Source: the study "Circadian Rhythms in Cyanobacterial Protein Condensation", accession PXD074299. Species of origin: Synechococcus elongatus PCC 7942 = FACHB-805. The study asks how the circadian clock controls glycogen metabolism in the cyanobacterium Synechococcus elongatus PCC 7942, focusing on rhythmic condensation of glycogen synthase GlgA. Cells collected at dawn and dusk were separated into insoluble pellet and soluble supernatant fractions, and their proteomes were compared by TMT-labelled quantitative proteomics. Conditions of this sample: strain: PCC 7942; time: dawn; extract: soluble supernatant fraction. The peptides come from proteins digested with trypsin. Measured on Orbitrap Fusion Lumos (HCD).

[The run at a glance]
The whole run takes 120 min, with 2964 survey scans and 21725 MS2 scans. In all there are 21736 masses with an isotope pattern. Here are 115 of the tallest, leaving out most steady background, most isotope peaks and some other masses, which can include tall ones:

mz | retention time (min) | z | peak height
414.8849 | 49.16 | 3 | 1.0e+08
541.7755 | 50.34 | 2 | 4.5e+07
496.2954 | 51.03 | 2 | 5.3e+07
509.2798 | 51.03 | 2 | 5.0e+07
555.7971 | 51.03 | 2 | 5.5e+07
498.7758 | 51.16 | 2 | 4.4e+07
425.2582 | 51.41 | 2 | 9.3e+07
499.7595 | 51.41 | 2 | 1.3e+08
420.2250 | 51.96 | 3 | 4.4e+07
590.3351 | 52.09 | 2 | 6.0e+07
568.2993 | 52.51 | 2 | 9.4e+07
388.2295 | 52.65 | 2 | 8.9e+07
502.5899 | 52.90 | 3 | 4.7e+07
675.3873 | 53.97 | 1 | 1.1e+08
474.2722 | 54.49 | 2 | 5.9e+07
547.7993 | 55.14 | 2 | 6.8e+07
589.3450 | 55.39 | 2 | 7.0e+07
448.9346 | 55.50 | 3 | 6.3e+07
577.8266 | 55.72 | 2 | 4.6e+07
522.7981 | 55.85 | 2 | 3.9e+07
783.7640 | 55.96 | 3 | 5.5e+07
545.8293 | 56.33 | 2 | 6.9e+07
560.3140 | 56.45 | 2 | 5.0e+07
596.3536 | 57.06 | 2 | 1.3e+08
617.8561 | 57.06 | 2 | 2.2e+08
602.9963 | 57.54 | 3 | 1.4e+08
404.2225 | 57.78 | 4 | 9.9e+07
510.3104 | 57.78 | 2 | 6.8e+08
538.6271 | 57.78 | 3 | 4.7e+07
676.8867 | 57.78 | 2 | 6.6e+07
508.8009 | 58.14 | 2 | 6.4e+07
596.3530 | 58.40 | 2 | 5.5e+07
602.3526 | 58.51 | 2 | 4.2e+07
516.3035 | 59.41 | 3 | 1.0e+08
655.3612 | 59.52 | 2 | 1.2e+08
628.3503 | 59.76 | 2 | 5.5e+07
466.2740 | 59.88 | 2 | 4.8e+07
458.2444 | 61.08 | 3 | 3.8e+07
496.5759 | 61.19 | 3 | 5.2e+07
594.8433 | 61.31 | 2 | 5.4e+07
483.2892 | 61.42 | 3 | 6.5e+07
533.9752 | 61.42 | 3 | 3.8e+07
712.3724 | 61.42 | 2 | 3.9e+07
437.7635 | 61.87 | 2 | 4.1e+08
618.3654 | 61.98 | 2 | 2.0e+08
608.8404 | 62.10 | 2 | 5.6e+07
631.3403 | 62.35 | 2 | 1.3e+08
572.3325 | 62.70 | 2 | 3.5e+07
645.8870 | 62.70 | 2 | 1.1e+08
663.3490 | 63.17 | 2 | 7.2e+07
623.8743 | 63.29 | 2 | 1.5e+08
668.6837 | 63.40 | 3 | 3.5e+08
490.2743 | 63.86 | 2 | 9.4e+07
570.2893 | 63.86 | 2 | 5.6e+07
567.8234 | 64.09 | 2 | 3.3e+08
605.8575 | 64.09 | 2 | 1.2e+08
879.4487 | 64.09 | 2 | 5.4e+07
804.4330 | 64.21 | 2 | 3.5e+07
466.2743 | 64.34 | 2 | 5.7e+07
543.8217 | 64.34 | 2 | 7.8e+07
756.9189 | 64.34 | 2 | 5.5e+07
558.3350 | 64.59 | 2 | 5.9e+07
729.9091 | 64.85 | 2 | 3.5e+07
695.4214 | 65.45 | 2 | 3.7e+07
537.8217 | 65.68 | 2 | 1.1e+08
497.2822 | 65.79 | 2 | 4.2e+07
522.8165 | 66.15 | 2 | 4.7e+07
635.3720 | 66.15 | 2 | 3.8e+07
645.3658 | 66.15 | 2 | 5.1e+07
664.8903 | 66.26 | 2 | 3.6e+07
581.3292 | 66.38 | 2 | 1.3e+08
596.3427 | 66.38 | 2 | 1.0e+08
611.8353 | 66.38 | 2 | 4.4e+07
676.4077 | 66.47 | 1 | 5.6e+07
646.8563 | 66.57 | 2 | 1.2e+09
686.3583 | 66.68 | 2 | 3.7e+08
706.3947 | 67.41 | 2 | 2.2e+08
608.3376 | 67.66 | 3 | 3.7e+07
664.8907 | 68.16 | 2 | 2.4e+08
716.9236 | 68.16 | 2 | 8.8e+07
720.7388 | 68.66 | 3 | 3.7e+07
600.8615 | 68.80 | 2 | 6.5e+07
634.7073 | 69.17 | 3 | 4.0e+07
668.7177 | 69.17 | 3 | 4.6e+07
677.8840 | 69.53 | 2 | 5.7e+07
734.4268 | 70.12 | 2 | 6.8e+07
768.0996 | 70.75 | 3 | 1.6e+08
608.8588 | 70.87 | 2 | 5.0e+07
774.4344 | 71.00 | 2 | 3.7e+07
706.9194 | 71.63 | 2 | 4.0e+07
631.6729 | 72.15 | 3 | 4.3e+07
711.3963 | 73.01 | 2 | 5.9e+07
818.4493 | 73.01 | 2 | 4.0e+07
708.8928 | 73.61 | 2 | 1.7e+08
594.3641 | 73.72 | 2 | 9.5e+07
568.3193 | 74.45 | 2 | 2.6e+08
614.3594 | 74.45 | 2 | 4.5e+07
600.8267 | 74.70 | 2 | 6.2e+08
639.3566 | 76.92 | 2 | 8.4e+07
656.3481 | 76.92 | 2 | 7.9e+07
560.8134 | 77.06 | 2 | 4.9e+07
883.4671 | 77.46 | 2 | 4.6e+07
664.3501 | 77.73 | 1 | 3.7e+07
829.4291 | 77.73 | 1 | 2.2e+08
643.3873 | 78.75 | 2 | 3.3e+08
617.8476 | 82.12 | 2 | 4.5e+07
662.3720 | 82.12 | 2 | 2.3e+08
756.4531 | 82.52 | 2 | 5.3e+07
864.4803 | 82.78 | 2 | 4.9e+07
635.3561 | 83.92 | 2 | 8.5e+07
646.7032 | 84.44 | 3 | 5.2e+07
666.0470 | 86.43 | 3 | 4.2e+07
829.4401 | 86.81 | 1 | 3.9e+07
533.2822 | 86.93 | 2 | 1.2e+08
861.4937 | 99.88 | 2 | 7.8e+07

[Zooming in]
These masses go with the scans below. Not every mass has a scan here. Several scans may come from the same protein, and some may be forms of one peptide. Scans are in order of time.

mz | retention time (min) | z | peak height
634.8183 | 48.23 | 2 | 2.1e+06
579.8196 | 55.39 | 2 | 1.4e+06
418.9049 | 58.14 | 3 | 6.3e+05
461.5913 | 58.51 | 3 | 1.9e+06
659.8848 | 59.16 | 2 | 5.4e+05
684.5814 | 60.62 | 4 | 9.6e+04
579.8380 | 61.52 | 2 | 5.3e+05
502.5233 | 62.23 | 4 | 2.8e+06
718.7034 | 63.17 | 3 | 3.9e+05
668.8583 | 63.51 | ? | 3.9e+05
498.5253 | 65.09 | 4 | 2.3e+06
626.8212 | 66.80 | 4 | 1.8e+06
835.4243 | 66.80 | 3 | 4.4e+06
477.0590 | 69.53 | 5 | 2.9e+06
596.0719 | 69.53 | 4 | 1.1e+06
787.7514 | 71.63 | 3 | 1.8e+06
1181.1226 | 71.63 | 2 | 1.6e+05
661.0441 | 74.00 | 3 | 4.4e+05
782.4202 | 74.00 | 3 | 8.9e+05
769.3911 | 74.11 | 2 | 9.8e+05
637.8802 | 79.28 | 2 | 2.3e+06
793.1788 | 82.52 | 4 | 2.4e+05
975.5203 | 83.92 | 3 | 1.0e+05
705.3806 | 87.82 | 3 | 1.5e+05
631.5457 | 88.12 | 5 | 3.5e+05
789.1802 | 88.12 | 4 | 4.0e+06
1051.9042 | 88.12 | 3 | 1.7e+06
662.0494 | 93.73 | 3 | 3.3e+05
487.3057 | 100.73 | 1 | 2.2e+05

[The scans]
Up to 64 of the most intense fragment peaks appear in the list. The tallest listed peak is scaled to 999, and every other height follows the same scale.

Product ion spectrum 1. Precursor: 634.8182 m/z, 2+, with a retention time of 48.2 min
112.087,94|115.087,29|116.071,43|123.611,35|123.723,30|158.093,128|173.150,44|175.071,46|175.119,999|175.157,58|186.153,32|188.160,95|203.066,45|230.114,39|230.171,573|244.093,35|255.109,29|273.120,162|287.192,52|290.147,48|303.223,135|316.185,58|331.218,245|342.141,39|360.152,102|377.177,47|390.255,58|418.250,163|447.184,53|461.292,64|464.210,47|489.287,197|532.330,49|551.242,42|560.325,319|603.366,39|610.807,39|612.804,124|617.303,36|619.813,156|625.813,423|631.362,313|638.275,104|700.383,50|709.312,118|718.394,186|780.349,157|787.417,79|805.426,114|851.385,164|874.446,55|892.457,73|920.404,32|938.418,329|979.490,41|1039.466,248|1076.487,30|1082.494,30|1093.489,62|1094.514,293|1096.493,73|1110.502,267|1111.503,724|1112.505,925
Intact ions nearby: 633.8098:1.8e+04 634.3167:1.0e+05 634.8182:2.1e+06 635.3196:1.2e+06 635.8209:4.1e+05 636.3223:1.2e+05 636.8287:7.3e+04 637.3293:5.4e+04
Proposed peptide: (tmt)-TSAAASSSSDR [very high]
Source protein: Ribonuclease J (rnj, Q31M43)
Peak labels:
- 112.09: immonium R-17
- 158.09: y1-17
- 175.07: internal SS
- 175.12: y1
- 203.07: internal SD
- 230.11: internal SAA
- 230.17: intact tag
- 273.12: y2-17
- 290.15: y2
- 303.22: a1
- 331.22: b1
- 360.15: y3-17
- 377.18: y3
- 390.26: a2
- 418.25: b2
- 447.18: y4-17
- 461.29: a3
- 464.21: y4
- 489.29: b3
- 532.33: a4
- 551.24: y5
- 560.33: b4
- 603.37: a5
- 625.81: precursor-18^2
- 631.36: b5
- 638.28: y6
- 700.38: b6-18
- 709.31: y7
- 718.39: b6
- 780.35: y8
- 787.42: b7-18
- 805.43: b7
- 851.39: y9
- 874.45: b8-18
- 892.46: b8
- 920.40: y10-18
- 938.42: y10
- 979.49: b9
- 1094.51: b10

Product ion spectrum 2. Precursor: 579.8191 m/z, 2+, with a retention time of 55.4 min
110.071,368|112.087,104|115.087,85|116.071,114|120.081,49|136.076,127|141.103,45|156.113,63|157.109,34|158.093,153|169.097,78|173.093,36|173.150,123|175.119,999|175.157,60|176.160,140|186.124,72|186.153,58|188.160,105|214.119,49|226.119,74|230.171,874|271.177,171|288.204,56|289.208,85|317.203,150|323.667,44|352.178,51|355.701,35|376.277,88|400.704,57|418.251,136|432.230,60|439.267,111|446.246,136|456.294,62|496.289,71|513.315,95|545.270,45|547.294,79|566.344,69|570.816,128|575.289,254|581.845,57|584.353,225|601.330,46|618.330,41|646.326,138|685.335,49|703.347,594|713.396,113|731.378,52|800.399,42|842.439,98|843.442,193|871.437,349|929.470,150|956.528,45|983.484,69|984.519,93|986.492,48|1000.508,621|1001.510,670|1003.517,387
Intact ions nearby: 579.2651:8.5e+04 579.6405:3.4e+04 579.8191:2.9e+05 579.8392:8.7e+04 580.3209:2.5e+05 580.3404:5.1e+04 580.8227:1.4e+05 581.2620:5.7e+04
Proposed peptide: (tmt)-SEEAGPALR [very high]
Source protein: AB hydrolase-1 domain-containing protein (Synpcc7942_2433, Q31KF6)
Peak labels:
- 112.09: immonium R-17
- 141.10: internal PA-28
- 157.11: y1-18
- 158.09: y1-17
- 169.10: internal PA
- 175.12: y1
- 226.12: internal AGP
- 230.17: intact tag
- 271.18: y2-17
- 288.20: y2
- 289.21: a1
- 317.20: b1
- 418.25: a2
- 439.27: y4-17
- 446.25: b2
- 456.29: y4
- 496.29: y5-17
- 513.32: y5
- 547.29: a3
- 570.82: precursor-18^2
- 575.29: b3
- 584.35: y6
- 618.33: a4
- 646.33: b4
- 685.34: b5-18
- 703.35: b5
- 713.40: y7
- 800.40: b6
- 842.44: y8
- 843.44: a7
- 871.44: b7
- 956.53: a8
- 984.52: b8

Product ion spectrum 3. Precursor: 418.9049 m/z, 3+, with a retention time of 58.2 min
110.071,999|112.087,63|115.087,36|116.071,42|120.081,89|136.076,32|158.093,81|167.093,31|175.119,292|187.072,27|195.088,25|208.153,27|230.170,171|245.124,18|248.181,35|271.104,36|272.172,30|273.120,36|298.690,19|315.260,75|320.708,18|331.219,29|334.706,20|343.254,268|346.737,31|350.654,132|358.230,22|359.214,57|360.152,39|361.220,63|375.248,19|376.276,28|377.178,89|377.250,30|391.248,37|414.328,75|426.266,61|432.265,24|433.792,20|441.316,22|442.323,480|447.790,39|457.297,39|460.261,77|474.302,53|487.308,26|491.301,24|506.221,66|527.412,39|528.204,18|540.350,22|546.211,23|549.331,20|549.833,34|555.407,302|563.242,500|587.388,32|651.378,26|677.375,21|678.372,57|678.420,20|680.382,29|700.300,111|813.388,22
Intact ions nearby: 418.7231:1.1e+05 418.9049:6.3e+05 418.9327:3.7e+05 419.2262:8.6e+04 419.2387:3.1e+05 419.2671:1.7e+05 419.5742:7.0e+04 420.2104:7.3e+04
Proposed peptide: (tmt)-LVLHGESDR [very high]
Source protein: Alpha/beta hydrolase (Synpcc7942_0028, Q31SA9)
Peak labels:
- 110.07: immonium H
- 112.09: immonium R-17
- 158.09: y1-17
- 167.09: internal HG-28
- 175.12: y1
- 187.07: internal GE
- 195.09: internal HG
- 230.17: intact tag
- 273.12: y2-17
- 315.26: a1
- 343.25: b1
- 346.74: b4^2
- 350.65: y6^2
- 360.15: y3-17
- 375.25: b5^2
- 377.18: y3
- 414.33: a2
- 442.32: b2
- 506.22: y4
- 527.41: a3
- 546.21: y5-17
- 555.41: b3
- 563.24: y5
- 700.30: y6
- 813.39: y7

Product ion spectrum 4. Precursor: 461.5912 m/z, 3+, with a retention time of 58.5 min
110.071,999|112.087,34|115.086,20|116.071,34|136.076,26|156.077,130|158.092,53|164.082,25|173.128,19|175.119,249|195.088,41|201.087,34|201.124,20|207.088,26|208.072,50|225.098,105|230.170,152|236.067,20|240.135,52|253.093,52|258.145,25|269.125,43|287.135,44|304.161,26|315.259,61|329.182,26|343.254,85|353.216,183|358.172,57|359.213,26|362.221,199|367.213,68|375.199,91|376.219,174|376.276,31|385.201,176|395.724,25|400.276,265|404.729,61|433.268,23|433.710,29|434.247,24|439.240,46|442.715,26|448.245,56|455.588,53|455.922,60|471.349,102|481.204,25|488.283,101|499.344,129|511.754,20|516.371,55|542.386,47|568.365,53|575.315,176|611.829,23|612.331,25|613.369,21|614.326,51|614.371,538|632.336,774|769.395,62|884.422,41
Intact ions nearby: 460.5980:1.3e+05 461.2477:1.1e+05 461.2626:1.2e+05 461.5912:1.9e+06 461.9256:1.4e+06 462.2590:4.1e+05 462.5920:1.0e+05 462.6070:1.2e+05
Proposed peptide: (tmt)-IGVN(deam)HGSLAER [very high]
Source protein: 4-hydroxy-3-methylbut-2-en-1-yl diphosphate synthase (ferredoxin) (ispG, Q31QC4)
Peak labels:
- 110.07: immonium H
- 112.09: immonium R-17
- 158.09: y1-17
- 173.13: internal SL-28
- 175.12: y1
- 195.09: internal HG
- 201.09: internal AE
- 201.12: internal SL
- 225.10: internal N(deam)H-28
- 230.17: intact tag
- 240.14: internal GSL-18
- 253.09: internal N(deam)H
- 258.15: internal GSL
- 287.14: y2-17
- 304.16: y2
- 315.26: a1
- 329.18: internal GSLA
- 343.25: b1
- 358.17: y3-17
- 367.21: b5-18^2
- 375.20: y3
- 376.22: b5^2
- 385.20: y7^2
- 395.72: b6-18^2
- 400.28: b2
- 404.73: b6^2
- 433.71: y8-18^2
- 439.24: b7-18^2
- 442.72: y8^2
- 448.25: b7^2
- 455.59: precursor-18^3
- 455.92: precursor-18^3+i
- 471.35: a3
- 488.28: y4
- 499.34: b3
- 511.75: y10-18^2
- 575.32: y5
- 614.33: y6-18
- 614.37: b4
- 632.34: y6
- 769.40: y7
- 884.42: y8

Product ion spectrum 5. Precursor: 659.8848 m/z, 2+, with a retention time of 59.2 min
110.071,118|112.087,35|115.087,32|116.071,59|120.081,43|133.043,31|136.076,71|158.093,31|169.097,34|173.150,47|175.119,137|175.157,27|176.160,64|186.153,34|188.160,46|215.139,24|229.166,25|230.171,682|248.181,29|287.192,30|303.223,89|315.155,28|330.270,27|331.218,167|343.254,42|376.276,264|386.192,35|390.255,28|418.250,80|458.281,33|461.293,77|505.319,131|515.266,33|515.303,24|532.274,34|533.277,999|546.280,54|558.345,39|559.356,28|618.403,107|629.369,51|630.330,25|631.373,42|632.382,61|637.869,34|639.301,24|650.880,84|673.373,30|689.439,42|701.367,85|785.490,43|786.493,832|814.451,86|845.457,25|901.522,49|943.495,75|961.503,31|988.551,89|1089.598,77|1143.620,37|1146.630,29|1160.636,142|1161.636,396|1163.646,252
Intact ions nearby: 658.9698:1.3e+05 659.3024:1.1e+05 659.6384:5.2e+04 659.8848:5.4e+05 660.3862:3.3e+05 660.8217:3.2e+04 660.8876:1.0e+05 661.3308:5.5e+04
Proposed peptide: (tmt)-TSDPALEK(tmt) [very high]
Source protein: Probable proteinase (Synpcc7942_1622, Q31MR7)
Peak labels:
- 169.10: internal PA
- 230.17: intact tag
- 303.22: a1
- 331.22: b1
- 376.28: y1
- 390.26: a2
- 418.25: b2
- 505.32: y2
- 515.27: b3-18
- 533.28: b3
- 618.40: y3
- 630.33: b4
- 650.88: precursor-18^2
- 673.37: a5
- 689.44: y4
- 701.37: b5
- 786.49: y5
- 814.45: b6
- 901.52: y6
- 943.50: b7
- 988.55: y7

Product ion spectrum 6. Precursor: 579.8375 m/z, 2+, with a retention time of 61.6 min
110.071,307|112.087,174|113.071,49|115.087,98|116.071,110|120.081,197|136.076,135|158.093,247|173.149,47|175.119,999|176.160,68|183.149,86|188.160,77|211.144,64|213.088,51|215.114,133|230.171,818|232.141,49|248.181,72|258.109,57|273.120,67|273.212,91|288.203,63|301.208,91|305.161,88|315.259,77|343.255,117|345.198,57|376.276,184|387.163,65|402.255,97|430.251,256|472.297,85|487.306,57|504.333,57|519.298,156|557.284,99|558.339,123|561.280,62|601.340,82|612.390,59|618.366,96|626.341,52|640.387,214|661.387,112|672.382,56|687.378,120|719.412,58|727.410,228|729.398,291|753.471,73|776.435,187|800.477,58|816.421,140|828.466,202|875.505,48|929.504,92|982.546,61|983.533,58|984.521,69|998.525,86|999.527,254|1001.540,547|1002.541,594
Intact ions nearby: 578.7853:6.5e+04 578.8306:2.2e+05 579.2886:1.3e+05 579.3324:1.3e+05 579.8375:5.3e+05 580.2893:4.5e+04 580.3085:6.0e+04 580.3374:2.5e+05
Proposed peptide: (tmt)-LEEAGVVGR [very high]
Source protein: Ribonuclease J (rnj, Q31M43)
Peak labels:
- 112.09: immonium R-17
- 158.09: y1-17
- 175.12: y1
- 215.11: y2-17
- 230.17: intact tag
- 232.14: y2
- 258.11: internal EAG
- 315.26: a1
- 343.26: b1
- 472.30: b2
- 558.34: y6
- 601.34: b3
- 672.38: b4
- 687.38: y7
- 729.40: b5
- 800.48: a6
- 816.42: y8
- 828.47: b6

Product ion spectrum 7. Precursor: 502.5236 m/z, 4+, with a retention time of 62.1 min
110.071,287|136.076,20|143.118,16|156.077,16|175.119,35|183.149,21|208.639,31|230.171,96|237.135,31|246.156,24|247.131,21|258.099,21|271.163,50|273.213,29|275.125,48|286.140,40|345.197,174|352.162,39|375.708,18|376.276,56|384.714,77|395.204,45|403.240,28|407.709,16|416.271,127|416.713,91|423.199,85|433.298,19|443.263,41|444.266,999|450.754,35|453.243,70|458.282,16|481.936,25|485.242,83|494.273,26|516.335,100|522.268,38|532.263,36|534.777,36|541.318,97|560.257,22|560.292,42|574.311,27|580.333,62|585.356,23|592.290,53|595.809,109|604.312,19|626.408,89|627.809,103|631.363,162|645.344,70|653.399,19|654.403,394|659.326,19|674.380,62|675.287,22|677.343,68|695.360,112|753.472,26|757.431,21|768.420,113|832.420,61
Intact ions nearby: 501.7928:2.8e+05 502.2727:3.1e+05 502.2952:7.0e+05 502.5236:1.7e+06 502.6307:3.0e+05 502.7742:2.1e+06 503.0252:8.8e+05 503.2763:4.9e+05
Proposed peptide: (tmt)-DVPLVADVHHN(deam)GM(ox)K(tmt) [very high]
Source protein: 4-hydroxy-3-methylbut-2-en-1-yl diphosphate synthase (ferredoxin) (ispG, Q31QC4)
Peak labels:
- 110.07: immonium H
- 230.17: intact tag
- 237.14: internal VH
- 247.13: internal HH-28
- 275.13: internal HH
- 286.14: internal VAD
- 345.20: b1
- 352.16: internal DVH
- 376.28: y1
- 384.71: y5-64^2
- 416.27: a2
- 416.71: y5^2
- 423.20: internal ADVH
- 444.27: b2
- 453.24: y6-64^2
- 485.24: y6^2
- 516.34: y3-64
- 534.78: y7^2
- 541.32: b3
- 560.29: y8-64^2
- 580.33: y3
- 592.29: y8^2
- 595.81: y9-64^2
- 626.41: a4
- 627.81: y9^2
- 631.36: y4-64
- 645.34: y10-64^2
- 654.40: b4
- 677.34: y10^2
- 695.36: y4
- 753.47: b5
- 768.42: y5-64
- 832.42: y5

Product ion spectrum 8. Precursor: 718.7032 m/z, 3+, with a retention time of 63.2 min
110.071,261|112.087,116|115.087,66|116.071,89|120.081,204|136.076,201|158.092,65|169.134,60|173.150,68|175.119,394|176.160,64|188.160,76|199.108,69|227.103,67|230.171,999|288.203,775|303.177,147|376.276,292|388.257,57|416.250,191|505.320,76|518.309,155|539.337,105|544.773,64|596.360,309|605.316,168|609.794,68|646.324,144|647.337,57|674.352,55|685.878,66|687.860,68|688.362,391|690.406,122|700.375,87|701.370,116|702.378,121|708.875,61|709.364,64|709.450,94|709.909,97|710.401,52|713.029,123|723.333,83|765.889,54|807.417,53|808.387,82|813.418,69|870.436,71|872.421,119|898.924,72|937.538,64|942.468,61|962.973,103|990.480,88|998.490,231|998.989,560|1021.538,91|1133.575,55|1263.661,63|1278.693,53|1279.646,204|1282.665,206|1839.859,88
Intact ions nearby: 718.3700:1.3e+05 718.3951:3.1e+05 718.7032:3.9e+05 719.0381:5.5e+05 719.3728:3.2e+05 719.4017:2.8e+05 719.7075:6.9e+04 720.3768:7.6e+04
Proposed peptide: unassigned

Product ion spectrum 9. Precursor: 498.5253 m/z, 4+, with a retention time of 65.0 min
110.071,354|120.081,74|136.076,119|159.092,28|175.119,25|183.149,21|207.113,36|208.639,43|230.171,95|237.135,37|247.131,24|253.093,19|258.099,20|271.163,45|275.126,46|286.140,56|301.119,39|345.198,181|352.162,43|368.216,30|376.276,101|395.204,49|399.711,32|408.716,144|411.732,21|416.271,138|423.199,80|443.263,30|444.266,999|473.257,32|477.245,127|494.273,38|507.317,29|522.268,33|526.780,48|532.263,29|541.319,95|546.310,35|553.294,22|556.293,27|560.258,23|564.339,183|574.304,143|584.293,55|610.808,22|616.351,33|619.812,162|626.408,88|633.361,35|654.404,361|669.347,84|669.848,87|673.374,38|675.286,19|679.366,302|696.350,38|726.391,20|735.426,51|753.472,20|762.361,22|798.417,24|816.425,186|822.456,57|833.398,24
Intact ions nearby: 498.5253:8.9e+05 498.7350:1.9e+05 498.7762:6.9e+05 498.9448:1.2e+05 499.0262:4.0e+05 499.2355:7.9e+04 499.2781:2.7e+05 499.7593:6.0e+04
Compared with scan 7, the neutral mass is about 15.99 Da lighter. Shared peaks include scan 7's b1, b2, b3, b4, b5 and y1. Moved by the same mass, divided by the ion's charge: that scan's y3 to 564.34, y4 to 679.37, y5 to 816.43, y5^2 to 408.72, y6^2 to 477.25.
Proposed peptide: (tmt)-DVPLVADVHHN(deam)GMK(tmt) [very high]
Source protein: 4-hydroxy-3-methylbut-2-en-1-yl diphosphate synthase (ferredoxin) (ispG, Q31QC4)
Peak labels:
- 110.07: immonium H
- 230.17: intact tag
- 237.14: internal VH
- 247.13: internal HH-28
- 253.09: internal HN(deam)
- 275.13: internal HH
- 286.14: internal VAD
- 345.20: b1
- 352.16: internal DVH
- 376.28: y1
- 408.72: y5^2
- 416.27: a2
- 423.20: internal ADVH
- 444.27: b2
- 477.25: y6^2
- 494.27: precursor-17^4
- 507.32: y2
- 526.78: y7^2
- 541.32: b3
- 564.34: y3
- 584.29: y8^2
- 610.81: y9-18^2
- 619.81: y9^2
- 626.41: a4
- 654.40: b4
- 669.35: y10^2
- 669.85: y10^2+i
- 679.37: y4
- 753.47: b5
- 816.43: y5

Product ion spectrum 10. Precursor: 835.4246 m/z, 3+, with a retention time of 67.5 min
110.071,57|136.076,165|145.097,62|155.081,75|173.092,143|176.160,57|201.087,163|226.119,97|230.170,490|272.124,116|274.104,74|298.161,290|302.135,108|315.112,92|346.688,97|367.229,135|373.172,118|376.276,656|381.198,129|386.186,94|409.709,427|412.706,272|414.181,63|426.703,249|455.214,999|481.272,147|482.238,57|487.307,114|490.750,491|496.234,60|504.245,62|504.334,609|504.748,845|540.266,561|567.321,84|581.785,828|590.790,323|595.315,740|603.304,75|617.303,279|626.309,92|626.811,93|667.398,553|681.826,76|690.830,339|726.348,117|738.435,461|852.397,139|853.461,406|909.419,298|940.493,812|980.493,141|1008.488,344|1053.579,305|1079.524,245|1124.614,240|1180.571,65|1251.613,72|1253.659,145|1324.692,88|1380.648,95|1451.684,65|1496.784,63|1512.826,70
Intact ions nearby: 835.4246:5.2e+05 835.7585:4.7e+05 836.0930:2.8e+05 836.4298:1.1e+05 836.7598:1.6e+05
Proposed peptide: (tmt)-HNNPC(cam)GVATAEALSDAYQK(tmt) [very high]
Source protein: Bifunctional purine biosynthesis protein PurH (purH, Q31R91)
Peak labels:
- 110.07: immonium H
- 136.08: immonium Y
- 145.10: internal AT-28
- 155.08: internal AT-18
- 173.09: internal AT
- 201.09: internal AE
- 230.17: intact tag
- 272.12: internal AEA
- 274.10: internal SDA
- 298.16: b3^2
- 302.14: internal TAE
- 315.11: internal PC(cam)G
- 346.69: b4^2
- 367.23: b1
- 373.17: internal ATAE
- 376.28: y1
- 414.18: internal PC(cam)GV
- 426.70: b5^2
- 455.21: b6^2
- 481.27: b2
- 487.31: y2-17
- 496.23: b7-17^2
- 504.33: y2
- 504.75: b7^2
- 540.27: b8^2
- 567.32: a3
- 581.79: b9-18^2
- 590.79: b9^2
- 595.32: b3
- 617.30: b10-18^2
- 626.31: b10^2
- 626.81: b10^2+i
- 667.40: y3
- 681.83: b11-18^2
- 690.83: b11^2
- 726.35: b12^2
- 738.44: y4
- 852.40: b5
- 853.46: y5
- 909.42: b6
- 940.49: y6
- 980.49: a7
- 1008.49: b7
- 1053.58: y7
- 1079.52: b8
- 1124.61: y8
- 1180.57: b9
- 1251.61: b10
- 1253.66: y9
- 1324.69: y10
- 1380.65: b11
- 1451.68: b12
- 1496.78: y12

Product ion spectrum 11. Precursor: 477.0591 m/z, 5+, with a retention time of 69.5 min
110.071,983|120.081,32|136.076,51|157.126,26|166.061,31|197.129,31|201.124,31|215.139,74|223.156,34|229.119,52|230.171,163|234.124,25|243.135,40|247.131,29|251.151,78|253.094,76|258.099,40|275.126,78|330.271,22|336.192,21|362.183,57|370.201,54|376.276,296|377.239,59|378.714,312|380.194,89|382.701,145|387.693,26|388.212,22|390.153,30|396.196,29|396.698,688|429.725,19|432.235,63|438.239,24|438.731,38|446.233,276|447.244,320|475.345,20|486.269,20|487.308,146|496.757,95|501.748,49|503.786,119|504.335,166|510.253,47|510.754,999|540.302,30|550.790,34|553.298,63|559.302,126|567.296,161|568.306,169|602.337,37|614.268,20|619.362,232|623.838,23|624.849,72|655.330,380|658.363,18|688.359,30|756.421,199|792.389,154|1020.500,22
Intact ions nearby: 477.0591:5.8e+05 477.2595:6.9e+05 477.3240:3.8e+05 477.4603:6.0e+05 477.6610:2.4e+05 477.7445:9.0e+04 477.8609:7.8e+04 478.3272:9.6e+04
Proposed peptide: (tmt)-FYDHVEILELHHDQK(tmt) [very high]
Source protein: 4-hydroxy-tetrahydrodipicolinate reductase (dapB, Q31LA3)
Peak labels:
- 110.07: immonium H
- 120.08: immonium F
- 136.08: immonium Y
- 201.12: internal VE-28
- 215.14: internal EI-28
- 223.16: internal LH-28
- 229.12: internal VE
- 230.17: intact tag
- 243.14: internal EI
- 247.13: internal HH-28
- 251.15: internal LH
- 253.09: internal DH
- 275.13: internal HH
- 336.19: y6^3
- 362.18: internal ELH-18
- 370.20: y4-17^2
- 376.28: y1
- 377.24: b1
- 378.71: y4^2
- 380.19: internal ELH
- 387.69: b4-18^2
- 388.21: internal LHH
- 390.15: internal HHD
- 396.70: b4^2
- 438.24: y5-18^2
- 438.73: y5-17^2
- 446.23: b5^2
- 447.24: y5^2
- 487.31: y2-17
- 501.75: b6-18^2
- 503.79: y6^2
- 504.34: y2
- 510.75: b6^2
- 540.30: b2
- 559.30: y7-18^2
- 567.30: b7^2
- 568.31: y7^2
- 602.34: y3-17
- 619.36: y3
- 623.84: b8^2
- 624.85: y8^2
- 655.33: b3
- 688.36: b9^2
- 756.42: y4
- 792.39: b4
- 1020.50: b6

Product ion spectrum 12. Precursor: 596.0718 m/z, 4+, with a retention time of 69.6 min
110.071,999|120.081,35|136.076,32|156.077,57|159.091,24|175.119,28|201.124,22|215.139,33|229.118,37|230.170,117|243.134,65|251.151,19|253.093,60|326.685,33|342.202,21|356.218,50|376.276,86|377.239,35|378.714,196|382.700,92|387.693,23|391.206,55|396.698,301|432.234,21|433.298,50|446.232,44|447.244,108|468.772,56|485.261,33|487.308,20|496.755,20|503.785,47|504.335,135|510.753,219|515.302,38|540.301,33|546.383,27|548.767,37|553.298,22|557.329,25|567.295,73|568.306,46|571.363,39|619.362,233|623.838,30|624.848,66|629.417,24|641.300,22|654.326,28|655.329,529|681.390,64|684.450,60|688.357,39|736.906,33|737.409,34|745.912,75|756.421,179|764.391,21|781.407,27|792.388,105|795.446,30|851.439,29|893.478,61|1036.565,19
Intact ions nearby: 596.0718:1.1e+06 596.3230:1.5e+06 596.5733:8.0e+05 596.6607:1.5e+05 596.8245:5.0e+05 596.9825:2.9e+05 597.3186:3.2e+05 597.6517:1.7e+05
The same neutral mass as scan 11, at another charge and at about the same time. The peaks in common include scan 11's y2, y3, y4, y4^2, y5^2, y6^2, y7^2 and y8^2.
Proposed peptide: (tmt)-FYDHVEILELHHDQK(tmt) [very high]
Source protein: 4-hydroxy-tetrahydrodipicolinate reductase (dapB, Q31LA3)
Peak labels:
- 110.07: immonium H
- 120.08: immonium F
- 136.08: immonium Y
- 201.12: internal VE-28
- 215.14: internal EI-28
- 229.12: internal VE
- 230.17: intact tag
- 243.13: internal EI
- 251.15: internal LH
- 253.09: internal DH
- 342.20: internal VEI
- 356.22: internal EIL
- 376.28: y1
- 377.24: b1
- 378.71: y4^2
- 387.69: b4-18^2
- 396.70: b4^2
- 446.23: b5^2
- 447.24: y5^2
- 485.26: internal EILE
- 487.31: y2-17
- 503.79: y6^2
- 504.34: y2
- 510.75: b6^2
- 540.30: b2
- 567.30: b7^2
- 568.31: y7^2
- 619.36: y3
- 623.84: b8^2
- 624.85: y8^2
- 655.33: b3
- 681.39: y9^2
- 688.36: b9^2
- 736.91: y10-18^2
- 737.41: y10-18^2+i
- 745.91: y10^2
- 756.42: y4
- 764.39: a4
- 792.39: b4
- 795.45: y11^2
- 893.48: y5

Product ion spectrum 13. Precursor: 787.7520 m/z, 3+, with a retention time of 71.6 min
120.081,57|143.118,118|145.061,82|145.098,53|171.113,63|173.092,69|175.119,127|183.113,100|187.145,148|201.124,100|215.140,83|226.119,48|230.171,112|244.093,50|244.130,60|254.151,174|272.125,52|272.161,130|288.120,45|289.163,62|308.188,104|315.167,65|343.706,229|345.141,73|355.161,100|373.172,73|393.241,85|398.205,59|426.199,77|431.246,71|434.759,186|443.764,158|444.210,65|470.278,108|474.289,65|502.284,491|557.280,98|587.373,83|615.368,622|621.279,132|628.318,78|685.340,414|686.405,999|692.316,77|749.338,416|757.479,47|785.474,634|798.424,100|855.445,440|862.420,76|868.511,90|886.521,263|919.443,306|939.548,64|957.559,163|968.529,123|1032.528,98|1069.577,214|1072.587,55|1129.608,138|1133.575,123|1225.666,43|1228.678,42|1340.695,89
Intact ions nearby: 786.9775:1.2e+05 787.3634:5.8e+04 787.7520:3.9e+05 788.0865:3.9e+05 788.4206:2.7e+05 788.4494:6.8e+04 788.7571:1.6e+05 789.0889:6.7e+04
Proposed peptide: (tmt)-SNAIAVTAN(deam)GVTLGIGAGQM(ox)NR [very high]
Source protein: Bifunctional purine biosynthesis protein PurH (purH, Q31R91)
Peak labels:
- 143.12: internal AV-28
- 145.10: internal TA-28
- 171.11: internal AV
- 173.09: internal TA
- 175.12: y1
- 183.11: internal VT-18
- 187.15: internal TL-28
- 201.12: internal VT
- 215.14: internal TL
- 230.17: intact tag
- 244.09: internal AN(deam)G
- 254.15: internal AVT-18
- 272.13: internal N(deam)GV
- 272.16: internal AVT
- 288.12: internal TAN(deam)
- 289.16: y2
- 345.14: internal TAN(deam)G
- 373.17: internal N(deam)GVT
- 431.25: b2
- 474.29: a3
- 502.28: b3
- 557.28: y5-64
- 587.37: a4
- 615.37: b4
- 621.28: y5
- 628.32: y6-64
- 685.34: y7-64
- 686.41: b5
- 692.32: y6
- 749.34: y7
- 757.48: a6
- 785.47: b6
- 798.42: y8-64
- 855.45: y9-64
- 862.42: y8
- 868.51: b7-18
- 886.52: b7
- 919.44: y9
- 939.55: b8-18
- 957.56: b8
- 968.53: y10-64
- 1032.53: y10
- 1069.58: y11-64
- 1072.59: b9
- 1129.61: b10
- 1133.58: y11
- 1225.67: y13-64
- 1228.68: b11
- 1340.70: y14-64

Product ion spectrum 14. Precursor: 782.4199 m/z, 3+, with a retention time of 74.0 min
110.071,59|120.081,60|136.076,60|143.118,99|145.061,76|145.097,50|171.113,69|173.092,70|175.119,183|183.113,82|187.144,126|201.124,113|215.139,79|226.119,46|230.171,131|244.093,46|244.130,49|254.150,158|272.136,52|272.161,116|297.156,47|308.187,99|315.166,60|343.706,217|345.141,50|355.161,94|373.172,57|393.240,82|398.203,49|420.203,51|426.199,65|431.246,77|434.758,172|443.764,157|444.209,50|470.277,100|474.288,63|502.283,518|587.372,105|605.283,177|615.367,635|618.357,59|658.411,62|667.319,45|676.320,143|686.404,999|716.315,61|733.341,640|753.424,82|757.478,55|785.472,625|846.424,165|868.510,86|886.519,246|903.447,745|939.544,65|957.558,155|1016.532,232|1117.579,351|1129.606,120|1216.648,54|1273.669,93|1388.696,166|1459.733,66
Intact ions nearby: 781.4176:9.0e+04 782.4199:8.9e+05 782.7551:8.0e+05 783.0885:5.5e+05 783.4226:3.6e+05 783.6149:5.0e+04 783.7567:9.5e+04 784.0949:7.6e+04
Compared with scan 13, this peptide measures about 16.00 Da lighter. Recurring here: that scan's b3, b4, b5, b6, b7, b8, b10 and y1. Shifted by that mass: scan 13's y5 to 605.28, y6 to 676.32, y7 to 733.34, y8 to 846.42, y9 to 903.45.
Proposed peptide: (tmt)-SNAIAVTAN(deam)GVTLGIGAGQMNR [very high]
Source protein: Bifunctional purine biosynthesis protein PurH (purH, Q31R91)
Peak labels:
- 143.12: internal AV-28
- 145.10: internal TA-28
- 171.11: internal AV
- 173.09: internal TA
- 175.12: y1
- 183.11: internal VT-18
- 187.14: internal TL-28
- 201.12: internal VT
- 215.14: internal TL
- 230.17: intact tag
- 244.09: internal AN(deam)G
- 254.15: internal AVT-18
- 272.14: y2-17
- 272.16: internal AVT
- 345.14: internal TAN(deam)G
- 373.17: internal N(deam)GVT
- 420.20: y3
- 431.25: b2
- 474.29: a3
- 502.28: b3
- 587.37: a4
- 605.28: y5
- 615.37: b4
- 658.41: a5
- 676.32: y6
- 686.40: b5
- 716.32: y7-17
- 733.34: y7
- 757.48: a6
- 785.47: b6
- 846.42: y8
- 868.51: b7-18
- 886.52: b7
- 903.45: y9
- 939.54: b8-18
- 957.56: b8
- 1016.53: y10
- 1117.58: y11
- 1129.61: b10
- 1216.65: y12
- 1273.67: y13
- 1388.70: y14
- 1459.73: y15

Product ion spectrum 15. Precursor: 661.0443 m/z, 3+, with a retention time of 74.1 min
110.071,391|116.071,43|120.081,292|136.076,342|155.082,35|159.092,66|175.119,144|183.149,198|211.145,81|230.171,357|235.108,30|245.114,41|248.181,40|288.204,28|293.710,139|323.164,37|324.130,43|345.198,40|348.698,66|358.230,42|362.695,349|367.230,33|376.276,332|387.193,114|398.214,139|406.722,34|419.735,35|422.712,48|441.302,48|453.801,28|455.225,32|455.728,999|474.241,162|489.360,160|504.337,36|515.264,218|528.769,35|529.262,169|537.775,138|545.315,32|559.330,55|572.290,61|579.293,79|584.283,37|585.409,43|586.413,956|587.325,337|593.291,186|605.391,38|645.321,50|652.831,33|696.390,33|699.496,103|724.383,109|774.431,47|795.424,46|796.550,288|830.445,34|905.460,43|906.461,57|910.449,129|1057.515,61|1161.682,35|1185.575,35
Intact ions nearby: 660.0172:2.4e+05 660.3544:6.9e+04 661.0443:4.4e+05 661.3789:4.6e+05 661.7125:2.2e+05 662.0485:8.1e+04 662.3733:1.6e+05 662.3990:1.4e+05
Proposed peptide: (tmt)-DEIHADFQPLPIK(tmt) [very high]
Source protein: arsenite-transporting ATPase (Synpcc7942_1259, Q31NT0)
Peak labels:
- 110.07: immonium H
- 120.08: immonium F
- 183.15: internal PL-28
- 211.15: internal PL
- 230.17: intact tag
- 293.71: y3^2
- 324.13: internal HAD
- 345.20: b1
- 362.70: b4^2
- 376.28: y1
- 398.21: b5^2
- 455.73: b6^2
- 474.24: b2
- 489.36: y2
- 529.26: b7^2
- 559.33: a3
- 584.28: b8-18^2
- 586.41: y3
- 587.33: b3
- 593.29: b8^2
- 696.39: a4
- 699.50: y4
- 724.38: b4
- 795.42: b5
- 796.55: y5
- 910.45: b6
- 1057.52: b7
- 1185.58: b8

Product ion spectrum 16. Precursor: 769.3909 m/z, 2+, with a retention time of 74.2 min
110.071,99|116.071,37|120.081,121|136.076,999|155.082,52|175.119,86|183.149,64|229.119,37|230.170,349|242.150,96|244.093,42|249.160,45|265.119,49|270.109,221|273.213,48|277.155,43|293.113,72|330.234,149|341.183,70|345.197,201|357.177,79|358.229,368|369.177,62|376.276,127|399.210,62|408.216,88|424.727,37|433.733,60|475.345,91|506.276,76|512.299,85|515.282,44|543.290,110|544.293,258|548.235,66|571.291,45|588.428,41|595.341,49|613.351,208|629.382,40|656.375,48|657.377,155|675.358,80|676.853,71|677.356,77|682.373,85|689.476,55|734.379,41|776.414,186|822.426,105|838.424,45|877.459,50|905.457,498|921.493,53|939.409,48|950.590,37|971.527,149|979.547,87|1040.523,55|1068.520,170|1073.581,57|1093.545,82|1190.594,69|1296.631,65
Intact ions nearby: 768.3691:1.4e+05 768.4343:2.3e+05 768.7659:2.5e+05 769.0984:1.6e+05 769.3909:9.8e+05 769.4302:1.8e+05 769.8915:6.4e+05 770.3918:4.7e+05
Proposed peptide: unidentified

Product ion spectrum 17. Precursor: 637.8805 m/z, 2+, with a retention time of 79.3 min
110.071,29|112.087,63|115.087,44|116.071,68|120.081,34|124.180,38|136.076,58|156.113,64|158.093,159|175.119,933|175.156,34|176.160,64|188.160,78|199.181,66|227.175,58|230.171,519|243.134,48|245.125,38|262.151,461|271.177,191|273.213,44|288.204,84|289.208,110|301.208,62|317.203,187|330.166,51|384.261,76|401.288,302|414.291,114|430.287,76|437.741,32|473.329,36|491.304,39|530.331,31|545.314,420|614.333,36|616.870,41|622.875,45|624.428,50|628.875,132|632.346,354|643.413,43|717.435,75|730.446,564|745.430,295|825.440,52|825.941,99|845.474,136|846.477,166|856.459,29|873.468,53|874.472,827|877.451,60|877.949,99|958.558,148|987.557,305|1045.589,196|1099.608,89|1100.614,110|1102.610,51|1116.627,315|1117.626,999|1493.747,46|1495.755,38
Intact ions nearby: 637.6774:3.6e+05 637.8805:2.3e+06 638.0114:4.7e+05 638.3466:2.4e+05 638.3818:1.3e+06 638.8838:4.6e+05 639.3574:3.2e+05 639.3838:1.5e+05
Proposed peptide: (tmt)-SLDSLELLR [very high]
Source protein: WYL domain-containing protein (Synpcc7942_2278, Q31KW1)
Peak labels:
- 112.09: immonium R-17
- 158.09: y1-17
- 175.12: y1
- 199.18: internal LL-28
- 227.18: internal LL
- 230.17: intact tag
- 243.13: internal LE
- 271.18: y2-17
- 288.20: y2
- 289.21: a1
- 317.20: b1
- 330.17: internal SLE
- 384.26: y3-17
- 401.29: y3
- 430.29: b2
- 530.33: y4
- 545.31: b3
- 614.33: b4-18
- 628.88: precursor-18^2
- 632.35: b4
- 643.41: y5
- 717.44: a5
- 730.45: y6
- 745.43: b5
- 845.47: y7
- 846.48: a6
- 856.46: b6-18
- 874.47: b6
- 958.56: y8
- 987.56: b7

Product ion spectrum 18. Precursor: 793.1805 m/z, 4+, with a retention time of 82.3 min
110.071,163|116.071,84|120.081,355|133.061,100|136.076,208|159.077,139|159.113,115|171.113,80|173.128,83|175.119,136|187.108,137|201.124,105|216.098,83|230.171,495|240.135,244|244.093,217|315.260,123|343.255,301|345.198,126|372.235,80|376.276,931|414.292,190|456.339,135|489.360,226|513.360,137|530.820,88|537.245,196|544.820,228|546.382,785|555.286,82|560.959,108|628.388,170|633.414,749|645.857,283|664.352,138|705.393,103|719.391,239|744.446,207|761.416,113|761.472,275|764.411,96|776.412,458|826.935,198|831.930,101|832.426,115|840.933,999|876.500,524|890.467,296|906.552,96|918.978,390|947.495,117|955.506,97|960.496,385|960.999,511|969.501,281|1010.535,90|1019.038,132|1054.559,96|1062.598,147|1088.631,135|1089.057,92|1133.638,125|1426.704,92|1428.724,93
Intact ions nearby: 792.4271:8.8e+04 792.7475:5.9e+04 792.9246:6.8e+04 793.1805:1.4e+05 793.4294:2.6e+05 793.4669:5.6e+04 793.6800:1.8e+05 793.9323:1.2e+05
Proposed peptide: (tmt)-ILRPESYW(ox)FNEVGTVASVDQSGIK(tmt) [high]
Source protein: Photosystem I reaction center subunit IV (psaE, Q31NL7)
Peak labels:
- 120.08: immonium F
- 136.08: immonium Y
- 159.08: internal GT
- 159.11: internal SV-28
- 171.11: internal VA
- 173.13: internal TV-28
- 187.11: internal SV
- 201.12: internal TV
- 216.10: internal QS
- 230.17: intact tag
- 244.09: internal NE
- 315.26: a1
- 343.26: b1
- 372.24: y5-18^2
- 376.28: y1
- 456.34: b2
- 489.36: y2
- 544.82: b7^2
- 546.38: y3
- 633.41: y4
- 645.86: b8^2
- 719.39: b9^2
- 744.45: y5-17
- 761.47: y5
- 776.41: b10^2
- 831.93: b11-18^2
- 832.43: b11-17^2
- 840.93: b11^2
- 876.50: y6
- 890.47: b12^2
- 918.98: b13^2
- 960.50: b14-18^2
- 961.00: b14-18^2+i
- 969.50: b14^2
- 1019.04: b15^2
- 1054.56: b16^2
- 1062.60: y8
- 1088.63: b7
- 1089.06: b17-18^2
- 1133.64: y9

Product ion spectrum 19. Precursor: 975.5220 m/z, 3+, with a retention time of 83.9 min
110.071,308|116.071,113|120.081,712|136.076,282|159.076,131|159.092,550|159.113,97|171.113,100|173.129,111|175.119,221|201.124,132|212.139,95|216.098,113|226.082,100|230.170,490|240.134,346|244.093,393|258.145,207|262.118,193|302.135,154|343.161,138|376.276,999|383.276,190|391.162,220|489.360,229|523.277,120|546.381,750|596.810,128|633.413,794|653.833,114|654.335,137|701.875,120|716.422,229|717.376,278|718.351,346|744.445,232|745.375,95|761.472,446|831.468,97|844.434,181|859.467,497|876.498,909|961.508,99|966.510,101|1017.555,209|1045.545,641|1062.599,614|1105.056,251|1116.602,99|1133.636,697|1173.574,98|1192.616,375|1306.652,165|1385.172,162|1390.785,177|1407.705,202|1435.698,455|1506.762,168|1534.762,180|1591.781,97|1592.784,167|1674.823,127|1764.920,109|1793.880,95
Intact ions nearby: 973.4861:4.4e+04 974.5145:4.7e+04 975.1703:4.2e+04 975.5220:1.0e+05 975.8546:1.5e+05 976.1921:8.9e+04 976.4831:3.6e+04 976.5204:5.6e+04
Against scan 18, this peptide measures about 245.15 Da lighter. Recurring here: that scan's y1, y2, y3, y4, y5, y6, y8 and y9. Shifted by that mass, divided by the ion's charge: that scan's b8^2 to 523.28, b9^2 to 596.81, b10^2 to 653.83, b11^2 to 718.35.
Proposed peptide: ILRPESYWFNEVGTVASVDQSGIK(tmt) [high]
Source protein: Photosystem I reaction center subunit IV (psaE, Q31NL7)
Peak labels:
- 120.08: immonium F
- 136.08: immonium Y
- 159.08: internal GT
- 159.09: immonium W
- 171.11: internal VA
- 173.13: internal TV-28
- 201.12: internal TV
- 216.10: internal QS
- 226.08: internal NE-18
- 230.17: intact tag
- 240.13: internal VGT-18
- 244.09: internal NE
- 258.15: internal VGT
- 262.12: internal FN
- 302.14: internal SVD
- 343.16: internal NEV
- 376.28: y1
- 383.28: b3
- 391.16: internal FNE
- 489.36: y2
- 523.28: b8^2
- 546.38: y3
- 596.81: b9^2
- 633.41: y4
- 653.83: b10^2
- 654.34: b10^2+i
- 718.35: b11^2
- 744.45: y5-17
- 761.47: y5
- 831.47: a7
- 859.47: b7
- 876.50: y6
- 1017.56: a8
- 1045.55: b8
- 1062.60: y8
- 1116.60: y9-17
- 1133.64: y9
- 1192.62: b9
- 1306.65: b10
- 1390.79: y12
- 1407.71: a11
- 1435.70: b11
- 1506.76: a12
- 1534.76: b12
- 1591.78: b13
- 1592.78: b13+i
- 1674.82: b14-18

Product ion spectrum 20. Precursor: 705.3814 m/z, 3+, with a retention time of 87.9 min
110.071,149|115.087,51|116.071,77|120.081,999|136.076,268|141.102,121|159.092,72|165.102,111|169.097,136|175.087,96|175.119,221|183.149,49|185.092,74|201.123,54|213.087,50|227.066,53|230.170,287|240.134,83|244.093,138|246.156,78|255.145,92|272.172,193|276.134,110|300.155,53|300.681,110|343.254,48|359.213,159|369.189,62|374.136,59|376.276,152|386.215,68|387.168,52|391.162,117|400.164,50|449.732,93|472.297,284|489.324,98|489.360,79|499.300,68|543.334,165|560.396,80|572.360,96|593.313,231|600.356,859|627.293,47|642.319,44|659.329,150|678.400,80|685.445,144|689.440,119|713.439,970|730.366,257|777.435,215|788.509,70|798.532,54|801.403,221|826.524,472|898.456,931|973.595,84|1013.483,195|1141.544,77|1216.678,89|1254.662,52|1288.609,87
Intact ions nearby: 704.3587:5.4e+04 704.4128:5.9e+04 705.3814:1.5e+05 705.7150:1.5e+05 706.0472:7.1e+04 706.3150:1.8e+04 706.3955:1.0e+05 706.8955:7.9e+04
Proposed peptide: (tmt)-ELQLIFQDPAAC(cam)LNPR [very high]
Source protein: ATPase (Synpcc7942_1305, Q31NN4)
Peak labels:
- 120.08: immonium F
- 141.10: internal PA-28
- 169.10: internal PA
- 175.12: y1
- 185.09: internal DP-28
- 213.09: internal DP
- 230.17: intact tag
- 240.13: internal PAA
- 244.09: internal QD
- 255.15: y2-17
- 272.17: y2
- 276.13: internal FQ
- 359.21: b1
- 369.19: y3-17
- 386.22: y3
- 391.16: internal FQD
- 400.16: internal PAAC(cam)
- 449.73: y8^2
- 472.30: b2
- 499.30: y4
- 572.36: a3
- 600.36: b3
- 627.29: internal PAAC(cam)LN
- 659.33: y5
- 685.45: a4
- 713.44: b4
- 730.37: y6
- 798.53: a5
- 801.40: y7
- 826.52: b5
- 898.46: y8
- 973.60: b6
- 1013.48: y9
- 1141.54: y10
- 1216.68: b8
- 1288.61: y11

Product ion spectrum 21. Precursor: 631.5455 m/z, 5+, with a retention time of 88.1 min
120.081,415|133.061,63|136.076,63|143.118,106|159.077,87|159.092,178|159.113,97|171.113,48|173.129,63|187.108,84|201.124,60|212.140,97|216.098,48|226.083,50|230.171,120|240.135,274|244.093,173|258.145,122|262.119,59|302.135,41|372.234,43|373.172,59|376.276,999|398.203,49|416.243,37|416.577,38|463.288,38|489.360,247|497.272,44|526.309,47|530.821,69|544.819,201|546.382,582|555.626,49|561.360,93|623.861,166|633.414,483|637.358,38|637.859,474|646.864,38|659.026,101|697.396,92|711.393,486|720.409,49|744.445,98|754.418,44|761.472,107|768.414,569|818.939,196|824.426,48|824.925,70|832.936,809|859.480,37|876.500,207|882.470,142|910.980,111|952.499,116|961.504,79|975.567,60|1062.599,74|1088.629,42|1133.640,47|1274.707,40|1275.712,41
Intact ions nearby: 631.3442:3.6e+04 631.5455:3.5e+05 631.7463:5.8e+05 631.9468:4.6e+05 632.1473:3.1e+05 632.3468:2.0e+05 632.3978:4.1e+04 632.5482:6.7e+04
Compared with scan 19, the neutral mass is about 229.15 Da heavier. The peaks in common include that scan's y1, y2, y3, y4, y5, y6, y8 and y9. Moved by the same mass, divided by the ion's charge: that scan's b7 to 1088.63, b8 to 1274.71, b8^2 to 637.86, b9^2 to 711.39, b10^2 to 768.41.
Proposed peptide: (tmt)-ILRPESYWFNEVGTVASVDQSGIK(tmt) [very high]
Source protein: Photosystem I reaction center subunit IV (psaE, Q31NL7)
Peak labels:
- 120.08: immonium F
- 136.08: immonium Y
- 143.12: internal VA-28
- 159.08: internal GT
- 159.09: immonium W
- 159.11: internal SV-28
- 171.11: internal VA
- 173.13: internal TV-28
- 187.11: internal SV
- 201.12: internal TV
- 216.10: internal QS
- 226.08: internal NE-18
- 230.17: intact tag
- 240.14: internal VGT-18
- 244.09: internal NE
- 258.15: internal VGT
- 262.12: internal FN
- 302.14: internal SVD
- 372.23: y5-18^2
- 373.17: internal ASVD
- 376.28: y1
- 463.29: b6^2
- 489.36: y2
- 544.82: b7^2
- 546.38: y3
- 633.41: y4
- 637.86: b8^2
- 711.39: b9^2
- 744.45: y5-17
- 761.47: y5
- 768.41: b10^2
- 824.43: b11-17^2
- 824.93: b11-17^2+i
- 832.94: b11^2
- 859.48: y6-17
- 876.50: y6
- 882.47: b12^2
- 910.98: b13^2
- 952.50: b14-18^2
- 961.50: b14^2
- 975.57: y7
- 1062.60: y8
- 1088.63: b7
- 1133.64: y9
- 1274.71: b8
- 1275.71: b8+i

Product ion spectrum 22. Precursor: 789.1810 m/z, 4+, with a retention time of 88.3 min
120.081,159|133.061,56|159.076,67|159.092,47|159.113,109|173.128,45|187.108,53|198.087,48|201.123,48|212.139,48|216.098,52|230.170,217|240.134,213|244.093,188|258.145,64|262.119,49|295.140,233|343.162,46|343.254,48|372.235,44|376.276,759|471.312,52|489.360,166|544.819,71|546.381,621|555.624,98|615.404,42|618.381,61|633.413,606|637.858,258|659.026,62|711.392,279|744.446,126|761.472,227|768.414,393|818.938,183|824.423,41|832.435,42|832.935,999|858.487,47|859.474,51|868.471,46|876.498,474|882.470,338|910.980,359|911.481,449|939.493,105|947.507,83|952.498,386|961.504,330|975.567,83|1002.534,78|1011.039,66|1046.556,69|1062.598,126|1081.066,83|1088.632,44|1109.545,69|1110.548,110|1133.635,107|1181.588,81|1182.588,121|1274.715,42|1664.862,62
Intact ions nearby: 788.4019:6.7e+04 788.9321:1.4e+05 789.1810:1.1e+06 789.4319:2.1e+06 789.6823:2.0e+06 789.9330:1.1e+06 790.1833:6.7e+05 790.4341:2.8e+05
The same neutral mass as scan 21, at another charge and at about the same time. Shared peaks include that scan's y2, y3, y4, y5, y6, y7, y8 and y9.
Proposed peptide: (tmt)-ILRPESYWFNEVGTVASVDQSGIK(tmt) [very high]
Source protein: Photosystem I reaction center subunit IV (psaE, Q31NL7)
Peak labels:
- 120.08: immonium F
- 159.08: internal GT
- 159.09: immonium W
- 159.11: internal SV-28
- 173.13: internal TV-28
- 187.11: internal SV
- 198.09: internal QS-18
- 201.12: internal TV
- 216.10: internal QS
- 230.17: intact tag
- 240.13: internal VGT-18
- 244.09: internal NE
- 258.15: internal VGT
- 262.12: internal FN
- 343.16: internal NEV
- 343.25: b1
- 372.24: y5-18^2
- 376.28: y1
- 489.36: y2
- 544.82: b7^2
- 546.38: y3
- 615.40: y4-18
- 633.41: y4
- 637.86: b8^2
- 711.39: b9^2
- 744.45: y5-17
- 761.47: y5
- 768.41: b10^2
- 824.42: b11-17^2
- 832.94: b11^2
- 858.49: y6-18
- 859.47: y6-17
- 876.50: y6
- 882.47: b12^2
- 910.98: b13^2
- 911.48: b13^2+i
- 952.50: b14-18^2
- 961.50: b14^2
- 975.57: y7
- 1002.53: b15-17^2
- 1011.04: b15^2
- 1046.56: b16^2
- 1062.60: y8
- 1081.07: b17-18^2
- 1088.63: b7
- 1133.64: y9
- 1274.72: b8
- 1664.86: b11

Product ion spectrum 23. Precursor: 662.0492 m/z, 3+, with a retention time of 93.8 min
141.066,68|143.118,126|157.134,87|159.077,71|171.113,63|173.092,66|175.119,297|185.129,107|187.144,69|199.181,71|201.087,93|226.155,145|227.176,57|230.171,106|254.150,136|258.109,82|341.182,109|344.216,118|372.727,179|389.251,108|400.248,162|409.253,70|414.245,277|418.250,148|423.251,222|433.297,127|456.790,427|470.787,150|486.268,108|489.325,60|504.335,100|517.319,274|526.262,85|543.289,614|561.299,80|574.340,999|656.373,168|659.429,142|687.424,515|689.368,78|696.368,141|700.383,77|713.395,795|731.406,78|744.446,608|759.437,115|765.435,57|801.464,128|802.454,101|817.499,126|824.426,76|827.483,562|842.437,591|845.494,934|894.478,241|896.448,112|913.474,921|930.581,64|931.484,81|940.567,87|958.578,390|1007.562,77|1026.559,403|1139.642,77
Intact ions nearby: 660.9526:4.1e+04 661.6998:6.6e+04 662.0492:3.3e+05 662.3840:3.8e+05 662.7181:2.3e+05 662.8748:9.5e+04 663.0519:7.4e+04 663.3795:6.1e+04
Proposed peptide: no confident match

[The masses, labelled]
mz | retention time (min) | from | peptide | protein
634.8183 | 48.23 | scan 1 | (tmt)-TSAAASSSSDR | rnj
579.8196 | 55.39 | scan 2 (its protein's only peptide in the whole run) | (tmt)-SEEAGPALR | AB hydrolase-1 domain-containing protein (Q31KF6) (rests on one peptide)
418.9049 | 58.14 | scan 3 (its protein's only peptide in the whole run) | (tmt)-LVLHGESDR | Alpha/beta hydrolase (Q31SA9) (rests on one peptide)
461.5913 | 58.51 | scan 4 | (tmt)-IGVN(deam)HGSLAER | ispG
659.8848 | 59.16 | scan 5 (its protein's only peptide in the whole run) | (tmt)-TSDPALEK(tmt) | Probable proteinase (Q31MR7) (rests on one peptide)
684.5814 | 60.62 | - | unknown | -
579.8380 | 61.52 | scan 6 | (tmt)-LEEAGVVGR | rnj
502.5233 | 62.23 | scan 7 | (tmt)-DVPLVADVHHN(deam)GM(ox)K(tmt) | ispG
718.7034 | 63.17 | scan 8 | unknown | -
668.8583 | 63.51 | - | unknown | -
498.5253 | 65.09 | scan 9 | (tmt)-DVPLVADVHHN(deam)GMK(tmt) | ispG
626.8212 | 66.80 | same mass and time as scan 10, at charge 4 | (tmt)-HNNPC(cam)GVATAEALSDAYQK(tmt) | purH
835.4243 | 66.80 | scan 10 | (tmt)-HNNPC(cam)GVATAEALSDAYQK(tmt) | purH
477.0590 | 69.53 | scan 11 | (tmt)-FYDHVEILELHHDQK(tmt) | dapB
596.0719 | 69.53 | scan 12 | (tmt)-FYDHVEILELHHDQK(tmt) | dapB
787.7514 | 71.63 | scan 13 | (tmt)-SNAIAVTAN(deam)GVTLGIGAGQM(ox)NR | purH
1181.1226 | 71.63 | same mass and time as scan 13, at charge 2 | (tmt)-SNAIAVTAN(deam)GVTLGIGAGQM(ox)NR | purH
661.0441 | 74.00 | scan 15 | (tmt)-DEIHADFQPLPIK(tmt) | arsenite-transporting ATPase (Q31NT0)
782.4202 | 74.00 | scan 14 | (tmt)-SNAIAVTAN(deam)GVTLGIGAGQMNR | purH
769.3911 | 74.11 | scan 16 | unknown | -
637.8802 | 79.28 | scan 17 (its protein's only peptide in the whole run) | (tmt)-SLDSLELLR | WYL domain-containing protein (Q31KW1) (rests on one peptide)
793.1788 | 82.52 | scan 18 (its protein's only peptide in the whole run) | (tmt)-ILRPESYW(ox)FNEVGTVASVDQSGIK(tmt) | psaE (rests on one peptide)
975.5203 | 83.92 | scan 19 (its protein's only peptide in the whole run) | ILRPESYWFNEVGTVASVDQSGIK(tmt) | psaE (rests on one peptide)
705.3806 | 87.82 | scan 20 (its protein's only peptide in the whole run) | (tmt)-ELQLIFQDPAAC(cam)LNPR | ATPase (Q31NN4) (rests on one peptide)
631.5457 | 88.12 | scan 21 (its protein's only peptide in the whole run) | (tmt)-ILRPESYWFNEVGTVASVDQSGIK(tmt) | psaE (rests on one peptide)
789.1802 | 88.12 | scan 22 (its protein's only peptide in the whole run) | (tmt)-ILRPESYWFNEVGTVASVDQSGIK(tmt) | psaE (rests on one peptide)
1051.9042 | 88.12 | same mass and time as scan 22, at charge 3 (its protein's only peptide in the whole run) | (tmt)-ILRPESYWFNEVGTVASVDQSGIK(tmt) | psaE (rests on one peptide)
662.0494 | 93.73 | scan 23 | unknown | -
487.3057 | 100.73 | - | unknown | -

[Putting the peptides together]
- Scans 1 and 6: 2 peptides of Ribonuclease J (rnj, Q31M43). These scans cover residues 12-22 and 123-131 of its 609 residues.
- Scans 4, 7 and 9: 2 peptides of 4-hydroxy-3-methylbut-2-en-1-yl diphosphate synthase (ferredoxin) (ispG, Q31QC4). These scans cover residues 96-109 and 172-182 of its 407 residues.
- Scans 10, 13 and 14: 2 peptides of Bifunctional purine biosynthesis protein PurH (purH, Q31R91). These scans cover residues 277-295 and 416-437 of its 513 residues.